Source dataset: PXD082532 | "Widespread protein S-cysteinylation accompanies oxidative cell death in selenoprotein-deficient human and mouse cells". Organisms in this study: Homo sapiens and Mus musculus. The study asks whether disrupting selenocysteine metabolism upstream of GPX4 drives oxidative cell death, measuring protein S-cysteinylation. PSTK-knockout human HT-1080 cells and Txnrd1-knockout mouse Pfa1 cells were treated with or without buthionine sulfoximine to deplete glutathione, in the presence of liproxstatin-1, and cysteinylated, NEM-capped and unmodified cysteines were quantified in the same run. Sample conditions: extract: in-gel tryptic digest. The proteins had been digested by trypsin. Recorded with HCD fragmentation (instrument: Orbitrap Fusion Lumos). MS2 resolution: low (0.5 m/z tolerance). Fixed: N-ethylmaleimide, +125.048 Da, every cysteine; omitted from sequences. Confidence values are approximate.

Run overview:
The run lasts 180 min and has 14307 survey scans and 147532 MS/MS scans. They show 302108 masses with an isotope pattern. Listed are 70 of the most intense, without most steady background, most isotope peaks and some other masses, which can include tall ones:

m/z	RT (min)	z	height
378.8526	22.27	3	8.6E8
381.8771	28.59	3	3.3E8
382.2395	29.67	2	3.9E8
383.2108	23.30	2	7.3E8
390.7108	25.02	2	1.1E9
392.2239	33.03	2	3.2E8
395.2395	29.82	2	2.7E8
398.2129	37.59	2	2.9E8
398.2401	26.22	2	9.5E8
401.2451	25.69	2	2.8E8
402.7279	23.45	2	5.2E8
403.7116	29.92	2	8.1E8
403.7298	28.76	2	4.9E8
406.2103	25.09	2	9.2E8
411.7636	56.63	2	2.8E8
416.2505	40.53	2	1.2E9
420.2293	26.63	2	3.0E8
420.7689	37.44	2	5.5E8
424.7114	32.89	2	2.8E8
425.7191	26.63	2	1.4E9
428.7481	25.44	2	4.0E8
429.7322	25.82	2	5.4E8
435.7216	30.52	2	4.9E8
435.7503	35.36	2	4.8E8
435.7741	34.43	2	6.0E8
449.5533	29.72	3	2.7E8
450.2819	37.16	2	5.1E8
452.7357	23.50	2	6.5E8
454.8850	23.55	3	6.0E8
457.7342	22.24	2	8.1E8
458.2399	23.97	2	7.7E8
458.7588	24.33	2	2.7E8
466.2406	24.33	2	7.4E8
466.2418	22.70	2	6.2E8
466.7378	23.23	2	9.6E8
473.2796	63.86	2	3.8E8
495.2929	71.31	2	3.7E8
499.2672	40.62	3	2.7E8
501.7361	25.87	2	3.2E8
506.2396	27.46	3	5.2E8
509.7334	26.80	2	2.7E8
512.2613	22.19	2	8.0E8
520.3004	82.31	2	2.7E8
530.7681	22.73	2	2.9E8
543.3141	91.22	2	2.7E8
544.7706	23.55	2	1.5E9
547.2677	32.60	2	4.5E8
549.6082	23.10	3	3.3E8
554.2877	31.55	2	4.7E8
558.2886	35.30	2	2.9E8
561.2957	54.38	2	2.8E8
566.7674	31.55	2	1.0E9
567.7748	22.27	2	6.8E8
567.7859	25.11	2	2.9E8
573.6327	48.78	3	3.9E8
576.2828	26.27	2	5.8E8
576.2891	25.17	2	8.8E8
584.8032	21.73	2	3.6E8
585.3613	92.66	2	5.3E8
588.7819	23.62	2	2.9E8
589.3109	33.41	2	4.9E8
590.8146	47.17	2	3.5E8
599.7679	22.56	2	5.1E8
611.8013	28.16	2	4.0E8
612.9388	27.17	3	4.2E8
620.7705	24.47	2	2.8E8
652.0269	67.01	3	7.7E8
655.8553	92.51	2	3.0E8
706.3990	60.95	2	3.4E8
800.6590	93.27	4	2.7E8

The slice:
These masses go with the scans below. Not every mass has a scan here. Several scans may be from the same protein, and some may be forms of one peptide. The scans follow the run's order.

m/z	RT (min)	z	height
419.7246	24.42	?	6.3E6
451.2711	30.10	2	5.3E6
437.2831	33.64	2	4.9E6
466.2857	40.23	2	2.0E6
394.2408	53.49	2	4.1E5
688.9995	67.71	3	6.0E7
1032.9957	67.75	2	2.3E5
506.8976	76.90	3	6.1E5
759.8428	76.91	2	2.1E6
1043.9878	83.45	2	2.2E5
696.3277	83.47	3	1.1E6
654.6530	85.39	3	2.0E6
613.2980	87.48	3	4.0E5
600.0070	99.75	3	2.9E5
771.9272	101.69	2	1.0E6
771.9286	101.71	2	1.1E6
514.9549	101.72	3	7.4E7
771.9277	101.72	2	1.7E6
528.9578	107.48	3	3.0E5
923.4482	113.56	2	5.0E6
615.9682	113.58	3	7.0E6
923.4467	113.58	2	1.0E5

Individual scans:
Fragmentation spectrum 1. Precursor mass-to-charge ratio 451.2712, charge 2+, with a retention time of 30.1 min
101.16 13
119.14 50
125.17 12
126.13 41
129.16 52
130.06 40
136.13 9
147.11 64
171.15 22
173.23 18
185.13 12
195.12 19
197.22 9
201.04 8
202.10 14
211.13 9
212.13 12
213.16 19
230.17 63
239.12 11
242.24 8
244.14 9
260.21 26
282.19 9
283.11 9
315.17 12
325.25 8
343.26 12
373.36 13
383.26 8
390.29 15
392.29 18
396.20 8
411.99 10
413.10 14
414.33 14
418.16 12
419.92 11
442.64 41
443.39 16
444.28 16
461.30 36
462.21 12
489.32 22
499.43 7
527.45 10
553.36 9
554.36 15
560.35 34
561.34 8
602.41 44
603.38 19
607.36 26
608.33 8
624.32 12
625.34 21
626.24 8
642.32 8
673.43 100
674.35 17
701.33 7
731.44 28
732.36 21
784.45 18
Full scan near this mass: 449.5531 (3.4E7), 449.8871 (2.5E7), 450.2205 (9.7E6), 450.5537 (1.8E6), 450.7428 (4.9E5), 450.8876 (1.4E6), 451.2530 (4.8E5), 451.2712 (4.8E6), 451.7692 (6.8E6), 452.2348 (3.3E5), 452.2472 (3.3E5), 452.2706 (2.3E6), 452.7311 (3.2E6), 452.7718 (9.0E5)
Suggested sequence: [Acetyl]-KELASALK - 0.90
Source protein: Annexin A2 (ANXA2, P07355, Homo sapiens) (or a close relative)
Labelled peaks: y1-H2O (129.16), y1 (147.11), b1 (171.15), y2-H2O (242.24), y2 (260.21), b2-H2O (282.19), b2-NH3 (283.11), b3-NH3 (396.20), b3 (413.10), y4 (418.16), precursor-H2O^2 (442.64), y5 (489.32), b5-H2O (553.36), y6 (602.41), y6+i (603.38), b6-H2O (624.32), b6-NH3 (625.34), b6-NH3+i (626.24), b6 (642.32), y7 (731.44)

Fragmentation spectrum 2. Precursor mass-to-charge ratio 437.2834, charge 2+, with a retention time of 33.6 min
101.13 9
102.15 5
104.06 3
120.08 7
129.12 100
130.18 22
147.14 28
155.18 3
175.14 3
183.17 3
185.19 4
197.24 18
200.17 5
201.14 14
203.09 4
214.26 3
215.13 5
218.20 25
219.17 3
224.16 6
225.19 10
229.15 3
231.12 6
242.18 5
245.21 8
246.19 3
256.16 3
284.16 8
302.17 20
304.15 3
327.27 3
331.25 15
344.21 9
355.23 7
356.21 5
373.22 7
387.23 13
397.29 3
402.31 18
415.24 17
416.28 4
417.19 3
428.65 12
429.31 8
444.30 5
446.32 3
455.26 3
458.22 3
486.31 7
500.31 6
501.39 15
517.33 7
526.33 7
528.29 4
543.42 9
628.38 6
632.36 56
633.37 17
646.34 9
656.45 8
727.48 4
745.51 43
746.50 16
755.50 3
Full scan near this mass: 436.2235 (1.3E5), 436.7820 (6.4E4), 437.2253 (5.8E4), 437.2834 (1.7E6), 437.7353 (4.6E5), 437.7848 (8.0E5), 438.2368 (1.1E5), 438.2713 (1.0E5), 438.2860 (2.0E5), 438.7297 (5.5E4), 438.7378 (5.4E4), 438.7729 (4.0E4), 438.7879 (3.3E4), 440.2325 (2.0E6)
Suggested sequence: KLMVALAK - 0.99
Source protein: Annexin A2 (ANXA2, P07355, Homo sapiens) (or a close relative)
Labelled peaks: a1 (101.13), immonium M (104.06), y1-H2O (129.12), y1 (147.14), y2-H2O (200.17), y2-NH3 (201.14), a2 (214.26), y2 (218.20), b2-H2O (224.16), b2-NH3 (225.19), b2 (242.18), y3 (331.25), b3-H2O (355.23), b3 (373.22), y4 (402.31), precursor-H2O^2 (428.65), a4 (444.30), b4-NH3 (455.26), y5 (501.39), b5-NH3 (526.33), b5 (543.42), y6 (632.36), y6+i (633.37), b6 (656.45), b7 (727.48), y7 (745.51), y7+i (746.50)

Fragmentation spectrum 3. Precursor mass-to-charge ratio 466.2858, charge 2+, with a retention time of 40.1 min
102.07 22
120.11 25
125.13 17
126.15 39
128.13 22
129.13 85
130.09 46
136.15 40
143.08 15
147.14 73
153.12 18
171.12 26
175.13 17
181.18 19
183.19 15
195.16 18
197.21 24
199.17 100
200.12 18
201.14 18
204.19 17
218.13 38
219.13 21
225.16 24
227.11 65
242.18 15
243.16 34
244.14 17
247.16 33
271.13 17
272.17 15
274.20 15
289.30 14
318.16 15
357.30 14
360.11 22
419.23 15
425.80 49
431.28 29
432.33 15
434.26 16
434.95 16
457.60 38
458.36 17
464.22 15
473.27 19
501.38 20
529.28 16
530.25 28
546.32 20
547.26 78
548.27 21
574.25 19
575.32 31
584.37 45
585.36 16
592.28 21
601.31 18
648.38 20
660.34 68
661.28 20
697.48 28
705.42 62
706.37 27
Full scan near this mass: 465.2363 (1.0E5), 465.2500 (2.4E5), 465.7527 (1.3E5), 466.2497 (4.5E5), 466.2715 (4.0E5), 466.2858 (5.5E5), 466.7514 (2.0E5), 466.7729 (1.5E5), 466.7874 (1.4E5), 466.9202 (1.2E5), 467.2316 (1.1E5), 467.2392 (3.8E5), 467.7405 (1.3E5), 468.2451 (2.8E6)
Relative to scan 2, this peptide measures about 58.00 Da heavier. Recurring here: that scan's y1, y2 and y5. Moved by the same mass: scan 2's b3 to 431.28, b5 to 601.31.
Suggested sequence: [Acetyl]-KLM[Oxidation]VALAK - 0.80
Source protein: Annexin A2 (ANXA2, P07355, Homo sapiens) (or a close relative), if the peptide is right
Labelled peaks: y1-H2O (129.13), a1 (143.08), y1 (147.14), b1 (171.12), y2 (218.13), b3 (431.28), precursor-H2O^2 (457.60), y5 (501.38), b4 (530.25), b5-NH3 (584.37), b5-NH3+i (585.36), b5 (601.31), y6 (648.38)

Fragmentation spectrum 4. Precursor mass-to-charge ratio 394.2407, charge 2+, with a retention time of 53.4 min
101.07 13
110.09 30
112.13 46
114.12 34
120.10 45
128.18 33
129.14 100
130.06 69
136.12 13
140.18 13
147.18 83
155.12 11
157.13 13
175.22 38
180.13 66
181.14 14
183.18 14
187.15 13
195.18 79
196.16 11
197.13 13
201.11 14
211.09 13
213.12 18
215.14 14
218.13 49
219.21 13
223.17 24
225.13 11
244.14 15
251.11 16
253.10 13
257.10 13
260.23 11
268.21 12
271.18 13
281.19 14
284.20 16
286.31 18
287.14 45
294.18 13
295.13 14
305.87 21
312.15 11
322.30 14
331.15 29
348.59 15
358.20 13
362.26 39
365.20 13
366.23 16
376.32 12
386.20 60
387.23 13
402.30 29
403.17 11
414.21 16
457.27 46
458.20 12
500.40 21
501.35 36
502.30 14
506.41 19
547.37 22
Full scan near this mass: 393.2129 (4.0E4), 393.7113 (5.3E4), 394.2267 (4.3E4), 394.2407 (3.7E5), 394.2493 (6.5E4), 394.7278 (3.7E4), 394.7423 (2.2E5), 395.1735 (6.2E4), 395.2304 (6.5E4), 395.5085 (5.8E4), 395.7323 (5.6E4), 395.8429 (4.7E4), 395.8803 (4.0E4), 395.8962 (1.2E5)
Relative to scan 2, the neutral mass is about 86.09 Da lighter. Shared peaks include scan 2's y1, y2, y3, y4 and y5. Shifted by that mass: that scan's b3 to 287.14 (b2 here), b5 to 457.27 (b4 here).
Suggested sequence: [Delta:H(2)C(2)]-LM[Oxidation]VALAK - 0.90
Source protein: Annexin A2 (ANXA2, P07355, Homo sapiens) (or a close relative)
Labelled peaks: a1 (112.13), y1-H2O (129.14), b1 (140.18), y1 (147.18), y2-NH3 (201.11), y2 (218.13), b2 (287.14), y3 (331.15), a3 (358.20), b3 (386.20), b3+i (387.23), y4 (402.30), b4 (457.27), b4+i (458.20), y5 (501.35), y5+i (502.30)

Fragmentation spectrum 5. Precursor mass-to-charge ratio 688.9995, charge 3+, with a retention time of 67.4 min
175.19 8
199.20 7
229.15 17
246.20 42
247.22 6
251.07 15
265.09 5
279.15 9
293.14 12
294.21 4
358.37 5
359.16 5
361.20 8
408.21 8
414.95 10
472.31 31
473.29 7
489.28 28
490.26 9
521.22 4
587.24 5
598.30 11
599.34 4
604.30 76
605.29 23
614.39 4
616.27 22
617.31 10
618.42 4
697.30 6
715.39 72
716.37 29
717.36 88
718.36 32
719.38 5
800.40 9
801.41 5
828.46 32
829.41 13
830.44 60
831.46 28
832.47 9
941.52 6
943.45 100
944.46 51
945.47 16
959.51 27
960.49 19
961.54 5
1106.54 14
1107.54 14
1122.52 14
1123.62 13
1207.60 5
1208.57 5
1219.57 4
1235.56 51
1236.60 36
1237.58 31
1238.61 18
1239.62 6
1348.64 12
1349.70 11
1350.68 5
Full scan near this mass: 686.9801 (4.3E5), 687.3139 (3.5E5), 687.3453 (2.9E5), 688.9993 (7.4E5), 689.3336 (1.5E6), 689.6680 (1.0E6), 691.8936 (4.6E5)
Suggested sequence: RAEDGSVIDYELIDQDAR - 0.99
Source protein: Annexin A2 (ANXA2, P07355, Homo sapiens)
Labelled peaks: y1 (175.19), y2-NH3 (229.15), y2 (246.20), b5^2 (265.09), b7^2 (358.37), y6^2 (359.16), y3 (361.20), b8^2 (414.95), b9^2 or b4 (472.31), y4 (489.28), y4+i (490.26), y5-NH3 (587.24), b6-H2O (598.30), y5 (604.30), y5+i (605.29), b6 (616.27), b6+i (617.31), b7-H2O (697.30), b7 (715.39), b7+i (716.37), y6 (717.36), y6+i (718.36), a8 (800.40), b8 (828.46), b8+i (829.41), y7 (830.44), y7+i (831.46), y8-H2O (941.52), b9 (943.45), b9+i (944.46), y8 (959.51), y8+i (960.49), b10 (1106.54), y9 (1122.52), y10-H2O (1219.57), b11 (1235.56), b11+i (1236.60), b12 (1348.64), b12+i (1349.70)

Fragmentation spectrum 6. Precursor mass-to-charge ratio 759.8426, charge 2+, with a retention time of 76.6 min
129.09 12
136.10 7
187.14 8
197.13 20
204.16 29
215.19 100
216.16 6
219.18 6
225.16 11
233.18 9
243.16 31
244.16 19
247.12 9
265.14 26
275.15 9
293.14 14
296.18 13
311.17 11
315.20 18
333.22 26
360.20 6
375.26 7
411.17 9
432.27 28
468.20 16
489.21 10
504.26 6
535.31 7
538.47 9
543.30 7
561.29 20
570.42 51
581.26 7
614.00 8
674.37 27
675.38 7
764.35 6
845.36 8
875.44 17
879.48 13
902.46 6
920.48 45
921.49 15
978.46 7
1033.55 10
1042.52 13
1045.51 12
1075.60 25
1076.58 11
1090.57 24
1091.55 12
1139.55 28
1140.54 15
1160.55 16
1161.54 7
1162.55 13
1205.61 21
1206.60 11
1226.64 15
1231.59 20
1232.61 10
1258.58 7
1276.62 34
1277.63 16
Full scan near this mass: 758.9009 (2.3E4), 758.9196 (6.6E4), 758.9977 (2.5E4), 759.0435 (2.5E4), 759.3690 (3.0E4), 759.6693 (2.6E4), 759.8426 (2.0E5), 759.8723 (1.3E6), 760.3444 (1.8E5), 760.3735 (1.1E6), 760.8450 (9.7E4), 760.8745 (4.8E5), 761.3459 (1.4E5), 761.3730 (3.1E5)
Suggested sequence: [Acetyl]-SYSPYDM[Oxidation]LESIR - 0.75
Source protein: Annexin A2 (ANXA2, P07355, Homo sapiens) (or a close relative), if the peptide is right
Labelled peaks: immonium Y (136.10), a2 (265.14), b2-H2O (275.15), b2 (293.14), y3 (375.26), y4 (504.26), y9^2 (570.42), y10^2 (614.00), y6 (764.35), y7 (879.48), b7 (902.46), y8 (1042.52), y9 (1139.55), y9+i (1140.54), y10 (1226.64), b10 (1231.59), b10+i (1232.61)

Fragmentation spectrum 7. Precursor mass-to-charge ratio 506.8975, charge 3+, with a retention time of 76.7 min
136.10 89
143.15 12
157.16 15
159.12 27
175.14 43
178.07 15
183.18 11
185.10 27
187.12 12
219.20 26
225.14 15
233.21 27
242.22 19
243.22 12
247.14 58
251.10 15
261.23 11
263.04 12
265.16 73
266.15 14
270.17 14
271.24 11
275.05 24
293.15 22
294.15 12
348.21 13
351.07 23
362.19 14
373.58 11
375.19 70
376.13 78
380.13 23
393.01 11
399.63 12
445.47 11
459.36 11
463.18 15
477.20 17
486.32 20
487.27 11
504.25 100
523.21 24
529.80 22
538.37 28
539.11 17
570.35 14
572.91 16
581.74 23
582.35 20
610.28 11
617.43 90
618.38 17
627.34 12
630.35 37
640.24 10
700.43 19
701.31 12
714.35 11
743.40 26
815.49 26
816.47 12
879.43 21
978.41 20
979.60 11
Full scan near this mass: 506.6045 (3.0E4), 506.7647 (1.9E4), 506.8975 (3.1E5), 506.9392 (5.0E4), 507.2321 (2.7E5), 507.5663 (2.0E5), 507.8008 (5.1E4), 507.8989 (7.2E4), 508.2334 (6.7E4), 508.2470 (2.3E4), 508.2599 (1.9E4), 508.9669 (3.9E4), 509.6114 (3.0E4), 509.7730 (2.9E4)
Suggested sequence: [Acetyl]-SYSPYDM[Oxidation]LESIR - 0.85
Source protein: Annexin A2 (ANXA2, P07355, Homo sapiens) (or a close relative)
Labelled peaks: immonium Y (136.10), y1-H2O (157.16), y1 (175.14), a2 (265.16), y2-H2O (270.17), b2 (293.15), y3 (375.19), b3 (380.13), b4 (477.20), y4-H2O (486.32), y4 (504.25), y9^2 (570.35), b9^2 (572.91), y5 (617.43), y5+i (618.38), b5 (640.24), y7 (879.43)

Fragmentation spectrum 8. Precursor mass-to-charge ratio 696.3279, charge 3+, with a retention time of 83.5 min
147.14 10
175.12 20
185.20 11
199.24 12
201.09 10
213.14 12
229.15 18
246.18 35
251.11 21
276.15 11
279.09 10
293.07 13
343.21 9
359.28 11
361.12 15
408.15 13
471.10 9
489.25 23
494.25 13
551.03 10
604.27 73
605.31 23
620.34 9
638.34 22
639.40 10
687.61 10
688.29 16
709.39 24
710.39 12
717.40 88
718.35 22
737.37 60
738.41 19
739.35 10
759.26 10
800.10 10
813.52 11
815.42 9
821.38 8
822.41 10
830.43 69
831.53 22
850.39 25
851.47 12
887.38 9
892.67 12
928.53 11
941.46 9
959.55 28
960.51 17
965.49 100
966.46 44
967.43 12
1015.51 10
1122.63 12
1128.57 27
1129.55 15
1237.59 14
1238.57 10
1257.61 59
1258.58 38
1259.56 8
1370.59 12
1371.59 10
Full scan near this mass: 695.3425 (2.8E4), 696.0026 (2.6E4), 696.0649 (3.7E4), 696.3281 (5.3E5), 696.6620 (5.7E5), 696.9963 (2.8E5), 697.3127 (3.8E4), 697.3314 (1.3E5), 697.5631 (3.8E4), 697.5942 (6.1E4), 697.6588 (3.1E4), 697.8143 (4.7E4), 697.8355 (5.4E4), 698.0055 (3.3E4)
Against scan 5, the neutral mass is about 21.99 Da heavier. Recurring here: that scan's y3, y4, y5, y6, y6^2, y7, y8 and y9. Moved by the same mass, divided by the ion's charge: scan 5's b5^2 to 276.15, b6 to 638.34, b7 to 737.37, b8 to 850.39, b9 to 965.49.
Suggested sequence: RAEDGSVIDYELIDQDAR with a sodium ion in place of a proton (+21.982 Da) (unlocalised) - 0.90
Source protein: Annexin A2 (ANXA2, P07355, Homo sapiens)
Labelled peaks: y1 (175.12), y2-NH3 (229.15), y2 (246.18), b5^2 (276.15), y3-H2O (343.21), y6^2 (359.28), y3 (361.12), y4 (489.25), b4 (494.25), y5 (604.27), y5+i (605.31), b11-H2O^2 or b6-H2O (620.34), b6 (638.34), b6+i (639.40), a7 (709.39), y6 (717.40), y6+i (718.35), b7 (737.37), b7+i (738.41), b14^2 (800.10), a8 (822.41), y7 (830.43), y7+i (831.53), b8 (850.39), b8+i (851.47), y8 (959.55), y8+i (960.51), b9 (965.49), b9+i (966.46), y9 (1122.63), b10 (1128.57), b10+i (1129.55), y10 (1237.59), y10+i (1238.57), b11 (1257.61), b11+i (1258.58), b12 (1370.59), b12+i (1371.59)

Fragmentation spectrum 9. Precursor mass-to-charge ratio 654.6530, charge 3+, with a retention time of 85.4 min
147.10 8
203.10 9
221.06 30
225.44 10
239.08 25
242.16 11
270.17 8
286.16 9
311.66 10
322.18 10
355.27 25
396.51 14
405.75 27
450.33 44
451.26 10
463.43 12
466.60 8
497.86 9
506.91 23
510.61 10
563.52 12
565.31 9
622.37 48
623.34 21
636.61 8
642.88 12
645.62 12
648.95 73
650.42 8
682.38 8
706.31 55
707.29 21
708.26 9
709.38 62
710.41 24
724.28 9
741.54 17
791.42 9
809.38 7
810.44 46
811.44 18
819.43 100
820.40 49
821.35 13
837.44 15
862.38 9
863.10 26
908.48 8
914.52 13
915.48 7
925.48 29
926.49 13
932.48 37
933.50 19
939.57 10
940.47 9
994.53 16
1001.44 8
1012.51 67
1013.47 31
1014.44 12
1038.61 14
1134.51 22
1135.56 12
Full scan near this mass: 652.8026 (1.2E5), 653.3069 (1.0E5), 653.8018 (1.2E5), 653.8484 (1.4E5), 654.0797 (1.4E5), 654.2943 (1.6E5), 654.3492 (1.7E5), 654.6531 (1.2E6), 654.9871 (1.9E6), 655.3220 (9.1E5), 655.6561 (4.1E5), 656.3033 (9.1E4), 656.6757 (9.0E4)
Suggested sequence: TDLEKDIISDTSGDFRK and a sodium ion in place of a proton (+21.982 Da), position not fixed by the fragments - 0.90
Source protein: Annexin A2 (ANXA2, P07355, Homo sapiens) (or a close relative)
Labelled peaks: y1 (147.10), b2-H2O (221.06), b2 (239.08), y5^2 (311.66), y6^2 (355.27), y7^2 (405.75), y3 (450.33), y3+i (451.26), y8^2 (463.43), y9^2 (506.91), y10^2 (563.52), y4 (565.31), y5 (622.37), y5+i (623.34), precursor-H2O^3 (648.95), b6-H2O (706.31), y6 (709.38), y6+i (710.41), b6 (724.28), y13^2 (741.54), a7 (809.38), y7 (810.44), y7+i (811.44), b7-H2O (819.43), b7-H2O+i (820.40), b7 (837.44), y15^2 (862.38), b16^2 or y8-NH3 (908.48), y8 (925.48), y8+i (926.49), b8-H2O (932.48), b8-H2O+i (933.50), y9-H2O (994.53), y9 (1012.51), y9+i (1013.47)

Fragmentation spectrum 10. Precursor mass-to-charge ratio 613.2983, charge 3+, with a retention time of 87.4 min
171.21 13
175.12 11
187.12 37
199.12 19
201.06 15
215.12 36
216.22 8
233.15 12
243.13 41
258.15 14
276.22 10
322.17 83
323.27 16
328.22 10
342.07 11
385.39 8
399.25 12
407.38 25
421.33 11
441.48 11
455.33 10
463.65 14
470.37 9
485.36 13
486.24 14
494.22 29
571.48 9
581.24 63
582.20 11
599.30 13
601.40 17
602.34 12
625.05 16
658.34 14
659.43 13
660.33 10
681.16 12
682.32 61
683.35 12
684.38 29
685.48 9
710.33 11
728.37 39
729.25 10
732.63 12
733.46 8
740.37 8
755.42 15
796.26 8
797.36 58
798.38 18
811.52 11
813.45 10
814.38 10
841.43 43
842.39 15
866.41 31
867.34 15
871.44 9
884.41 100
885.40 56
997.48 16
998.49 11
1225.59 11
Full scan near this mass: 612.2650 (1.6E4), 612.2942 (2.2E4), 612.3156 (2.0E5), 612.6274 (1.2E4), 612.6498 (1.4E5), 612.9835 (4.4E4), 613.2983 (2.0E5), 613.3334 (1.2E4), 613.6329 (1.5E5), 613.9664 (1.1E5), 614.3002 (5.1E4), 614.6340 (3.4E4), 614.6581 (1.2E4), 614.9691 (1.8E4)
Suggested sequence: [Delta:H(2)C(2)]-TDLEKDIISDTSGDFR - 0.85
Source protein: Annexin A2 (ANXA2, P07355, Homo sapiens) (or a close relative)
Labelled peaks: y1 (175.12), a2 (215.12), b2 (243.13), y2 (322.17), a3 (328.22), y7^2 (399.25), b7^2 (421.33), b4 (485.36), y4 (494.22), y5 (581.24), y5+i (582.20), y6 (682.32), y6+i (683.35), b6-H2O (710.33), b6 (728.37), b6+i (729.25), y7 (797.36), a7 (813.45), b7 (841.43), b7+i (842.39), y8 (884.41), y8+i (885.40), y9 (997.48), y9+i (998.49), y11 (1225.59)

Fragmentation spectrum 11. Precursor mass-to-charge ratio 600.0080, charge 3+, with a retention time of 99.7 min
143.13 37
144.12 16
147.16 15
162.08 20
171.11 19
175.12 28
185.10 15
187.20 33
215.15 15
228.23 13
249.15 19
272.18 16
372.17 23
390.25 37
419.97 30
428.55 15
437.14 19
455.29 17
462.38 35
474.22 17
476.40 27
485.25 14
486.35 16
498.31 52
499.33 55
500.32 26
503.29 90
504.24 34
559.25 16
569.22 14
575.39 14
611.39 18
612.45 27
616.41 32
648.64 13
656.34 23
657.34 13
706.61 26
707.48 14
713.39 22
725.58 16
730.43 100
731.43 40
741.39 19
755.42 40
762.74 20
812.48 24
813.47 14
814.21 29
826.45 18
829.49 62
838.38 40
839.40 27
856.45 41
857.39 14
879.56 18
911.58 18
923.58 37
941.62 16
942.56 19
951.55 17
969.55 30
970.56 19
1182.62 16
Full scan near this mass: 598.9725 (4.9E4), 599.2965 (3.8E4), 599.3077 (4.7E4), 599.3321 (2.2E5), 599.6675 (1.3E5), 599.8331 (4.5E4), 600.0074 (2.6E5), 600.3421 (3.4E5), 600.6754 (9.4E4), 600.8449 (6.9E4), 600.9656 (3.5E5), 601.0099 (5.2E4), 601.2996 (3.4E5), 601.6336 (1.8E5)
Suggested sequence: unidentified

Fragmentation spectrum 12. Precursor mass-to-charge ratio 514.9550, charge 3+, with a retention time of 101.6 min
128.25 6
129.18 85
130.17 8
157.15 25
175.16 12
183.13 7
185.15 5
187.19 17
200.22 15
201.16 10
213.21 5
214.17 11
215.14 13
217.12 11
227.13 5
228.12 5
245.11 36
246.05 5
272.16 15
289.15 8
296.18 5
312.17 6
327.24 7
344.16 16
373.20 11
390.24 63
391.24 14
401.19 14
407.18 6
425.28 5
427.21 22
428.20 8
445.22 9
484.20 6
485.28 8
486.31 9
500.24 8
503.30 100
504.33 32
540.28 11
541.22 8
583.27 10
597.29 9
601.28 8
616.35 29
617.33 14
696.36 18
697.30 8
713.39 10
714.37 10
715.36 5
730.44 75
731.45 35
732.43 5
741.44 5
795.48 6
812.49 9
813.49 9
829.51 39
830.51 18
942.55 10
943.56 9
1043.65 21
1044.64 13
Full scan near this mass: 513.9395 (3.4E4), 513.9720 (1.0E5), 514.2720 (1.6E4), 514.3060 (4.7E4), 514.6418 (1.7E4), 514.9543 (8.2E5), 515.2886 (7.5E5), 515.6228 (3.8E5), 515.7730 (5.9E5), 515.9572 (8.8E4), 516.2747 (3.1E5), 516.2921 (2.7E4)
Suggested sequence: GVDEVTIVNILTNR - 0.99
Source protein: Annexin A2 (ANXA2, P07355, Homo sapiens)
Labelled peaks: a2 (129.18), b2 (157.15), y1 (175.16), b3 (272.16), y2 (289.15), y3-NH3 or a4 (373.20), y3 (390.24), y3+i (391.24), b4 (401.19), y4-H2O (485.28), y4-NH3 (486.31), b5 (500.24), y4 (503.30), y4+i (504.33), b6-H2O (583.27), b6 (601.28), y5 (616.35), y5+i (617.33), b7-H2O (696.36), b7-H2O+i (697.30), y6-NH3 (713.39), y6 (730.44), y6+i (731.45), b8-H2O (795.48), y7-NH3 (812.49), y7 (829.51), y7+i (830.51), y8 (942.55), y9 (1043.65), y9+i (1044.64)

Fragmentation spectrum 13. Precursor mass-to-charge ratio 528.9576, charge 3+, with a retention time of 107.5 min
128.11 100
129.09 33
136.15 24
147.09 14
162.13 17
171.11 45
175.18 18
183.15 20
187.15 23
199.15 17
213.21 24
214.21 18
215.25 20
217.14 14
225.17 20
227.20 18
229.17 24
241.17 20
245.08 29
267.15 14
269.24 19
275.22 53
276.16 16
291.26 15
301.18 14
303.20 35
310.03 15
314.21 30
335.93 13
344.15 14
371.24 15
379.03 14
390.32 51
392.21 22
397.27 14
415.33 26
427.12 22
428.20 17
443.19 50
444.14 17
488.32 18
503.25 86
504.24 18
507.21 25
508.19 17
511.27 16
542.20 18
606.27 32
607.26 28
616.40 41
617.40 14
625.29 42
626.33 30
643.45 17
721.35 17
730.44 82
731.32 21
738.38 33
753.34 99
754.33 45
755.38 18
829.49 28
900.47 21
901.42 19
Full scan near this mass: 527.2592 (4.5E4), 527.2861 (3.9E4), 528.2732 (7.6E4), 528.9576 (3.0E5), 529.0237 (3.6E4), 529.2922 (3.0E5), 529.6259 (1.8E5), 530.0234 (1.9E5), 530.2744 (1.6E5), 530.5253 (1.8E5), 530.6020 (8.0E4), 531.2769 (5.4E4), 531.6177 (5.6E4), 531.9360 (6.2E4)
Compared with scan 12, this peptide measures about 42.01 Da heavier. Shared peaks include that scan's y1, y3, y4, y5, y6 and y7. Moved by the same mass: that scan's b2 to 199.15, b3 to 314.21, b4 to 443.19, b6 to 643.45.
Suggested sequence: [Acetyl]-GVDEVTIVNILTNR - 0.85
Source protein: Annexin A2 (ANXA2, P07355, Homo sapiens)
Labelled peaks: a2 (171.11), y1 (175.18), b2 (199.15), b3 (314.21), y3 (390.32), y7^2 (415.33), b4 (443.19), b4+i (444.14), y4 (503.25), y4+i (504.24), y5 (616.40), y5+i (617.40), b6-H2O (625.29), b6 (643.45), y6 (730.44), y6+i (731.32), y7 (829.49)

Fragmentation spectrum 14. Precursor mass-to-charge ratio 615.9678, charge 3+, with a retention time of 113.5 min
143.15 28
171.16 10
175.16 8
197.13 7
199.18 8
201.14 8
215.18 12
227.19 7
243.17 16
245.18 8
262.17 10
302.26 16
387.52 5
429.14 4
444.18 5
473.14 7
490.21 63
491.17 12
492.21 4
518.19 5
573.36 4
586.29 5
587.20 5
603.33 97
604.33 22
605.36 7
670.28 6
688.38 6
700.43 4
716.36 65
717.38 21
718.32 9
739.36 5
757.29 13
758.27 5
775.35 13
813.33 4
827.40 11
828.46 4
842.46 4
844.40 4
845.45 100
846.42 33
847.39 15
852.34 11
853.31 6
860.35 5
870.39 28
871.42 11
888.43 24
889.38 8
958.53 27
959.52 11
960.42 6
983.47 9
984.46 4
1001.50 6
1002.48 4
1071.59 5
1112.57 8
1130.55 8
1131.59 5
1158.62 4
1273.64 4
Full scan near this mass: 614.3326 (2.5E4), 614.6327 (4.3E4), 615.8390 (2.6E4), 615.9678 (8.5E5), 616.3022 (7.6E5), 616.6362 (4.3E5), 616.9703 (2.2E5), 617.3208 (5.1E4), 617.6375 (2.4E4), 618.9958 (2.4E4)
Suggested sequence: GLGTDEDSLIEIICSR - 0.99
Source protein: Annexin A2 (ANXA2, P07355, Homo sapiens) (or a close relative)
Labelled peaks: a2 (143.15), b2 (171.16), y1 (175.16), y2-NH3 (245.18), y2 (262.17), y4^2 (302.26), b5 (444.18), y3-NH3 (473.14), y3 (490.21), y3+i (491.17), b6 (573.36), y4-NH3 (586.29), y4 (603.33), y4+i (604.33), b7-H2O (670.28), b7 (688.38), y5 (716.36), y5+i (717.38), b8-H2O (757.29), b8-H2O+i (758.27), b8 (775.35), y6-H2O or b15-H2O^2 (827.40), y6 (845.45), y6+i (846.42), b9-H2O (870.39), b9-H2O+i (871.42), b9 (888.43), b9+i (889.38), y7 (958.53), y7+i (959.52), b10-H2O (983.47), b10-H2O+i (984.46), b10 (1001.50), b10+i (1002.48), y8 (1071.59), b11-H2O (1112.57), b11 (1130.55), b11+i (1131.59), y9 (1158.62), y10 (1273.64)

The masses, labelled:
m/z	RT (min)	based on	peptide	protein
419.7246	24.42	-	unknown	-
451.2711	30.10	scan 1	[Acetyl]-KELASALK	ANXA2 (or a close relative)
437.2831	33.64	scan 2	KLMVALAK	ANXA2 (or a close relative)
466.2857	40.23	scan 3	[Acetyl]-KLM[Oxidation]VALAK (uncertain)	ANXA2 (or a close relative), if the peptide is right
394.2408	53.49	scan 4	[Delta:H(2)C(2)]-LM[Oxidation]VALAK	ANXA2 (or a close relative)
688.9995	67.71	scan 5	RAEDGSVIDYELIDQDAR	ANXA2
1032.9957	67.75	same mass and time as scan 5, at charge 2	RAEDGSVIDYELIDQDAR	ANXA2
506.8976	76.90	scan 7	[Acetyl]-SYSPYDM[Oxidation]LESIR	ANXA2 (or a close relative)
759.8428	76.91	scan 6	[Acetyl]-SYSPYDM[Oxidation]LESIR (uncertain)	ANXA2 (or a close relative), if the peptide is right
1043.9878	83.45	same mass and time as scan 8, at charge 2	RAEDGSVIDYELIDQDAR with a sodium ion in place of a proton (+21.982 Da) (unlocalised)	ANXA2
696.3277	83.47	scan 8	RAEDGSVIDYELIDQDAR and a sodium ion in place of a proton (+21.982 Da), position not fixed by the fragments	ANXA2
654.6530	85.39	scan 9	TDLEKDIISDTSGDFRK + a sodium ion in place of a proton (+21.982 Da) (site open)	ANXA2 (or a close relative)
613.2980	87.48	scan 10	[Delta:H(2)C(2)]-TDLEKDIISDTSGDFR	ANXA2 (or a close relative)
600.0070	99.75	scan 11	unknown	-
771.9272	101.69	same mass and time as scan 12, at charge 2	GVDEVTIVNILTNR	ANXA2
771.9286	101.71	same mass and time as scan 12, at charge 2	GVDEVTIVNILTNR	ANXA2
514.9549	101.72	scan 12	GVDEVTIVNILTNR	ANXA2
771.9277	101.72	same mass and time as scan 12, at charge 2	GVDEVTIVNILTNR	ANXA2
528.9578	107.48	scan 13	[Acetyl]-GVDEVTIVNILTNR	ANXA2
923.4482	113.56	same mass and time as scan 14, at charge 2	GLGTDEDSLIEIICSR	ANXA2 (or a close relative)
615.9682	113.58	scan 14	GLGTDEDSLIEIICSR	ANXA2 (or a close relative)
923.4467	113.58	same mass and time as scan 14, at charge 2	GLGTDEDSLIEIICSR	ANXA2 (or a close relative)

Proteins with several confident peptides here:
- Scans 1, 2, 4, 5, 7, 8, 9, 10, 12, 13 and 14: 9 peptides of Annexin A2 (ANXA2, P07355, Homo sapiens). These scans cover residues 50-63, 81-88, 120-135, 153-176, 179-196 and 234-245 of its 339 residues. 7 of the peptides could also come from a close relative. Scans 3 and 6 may belong here too.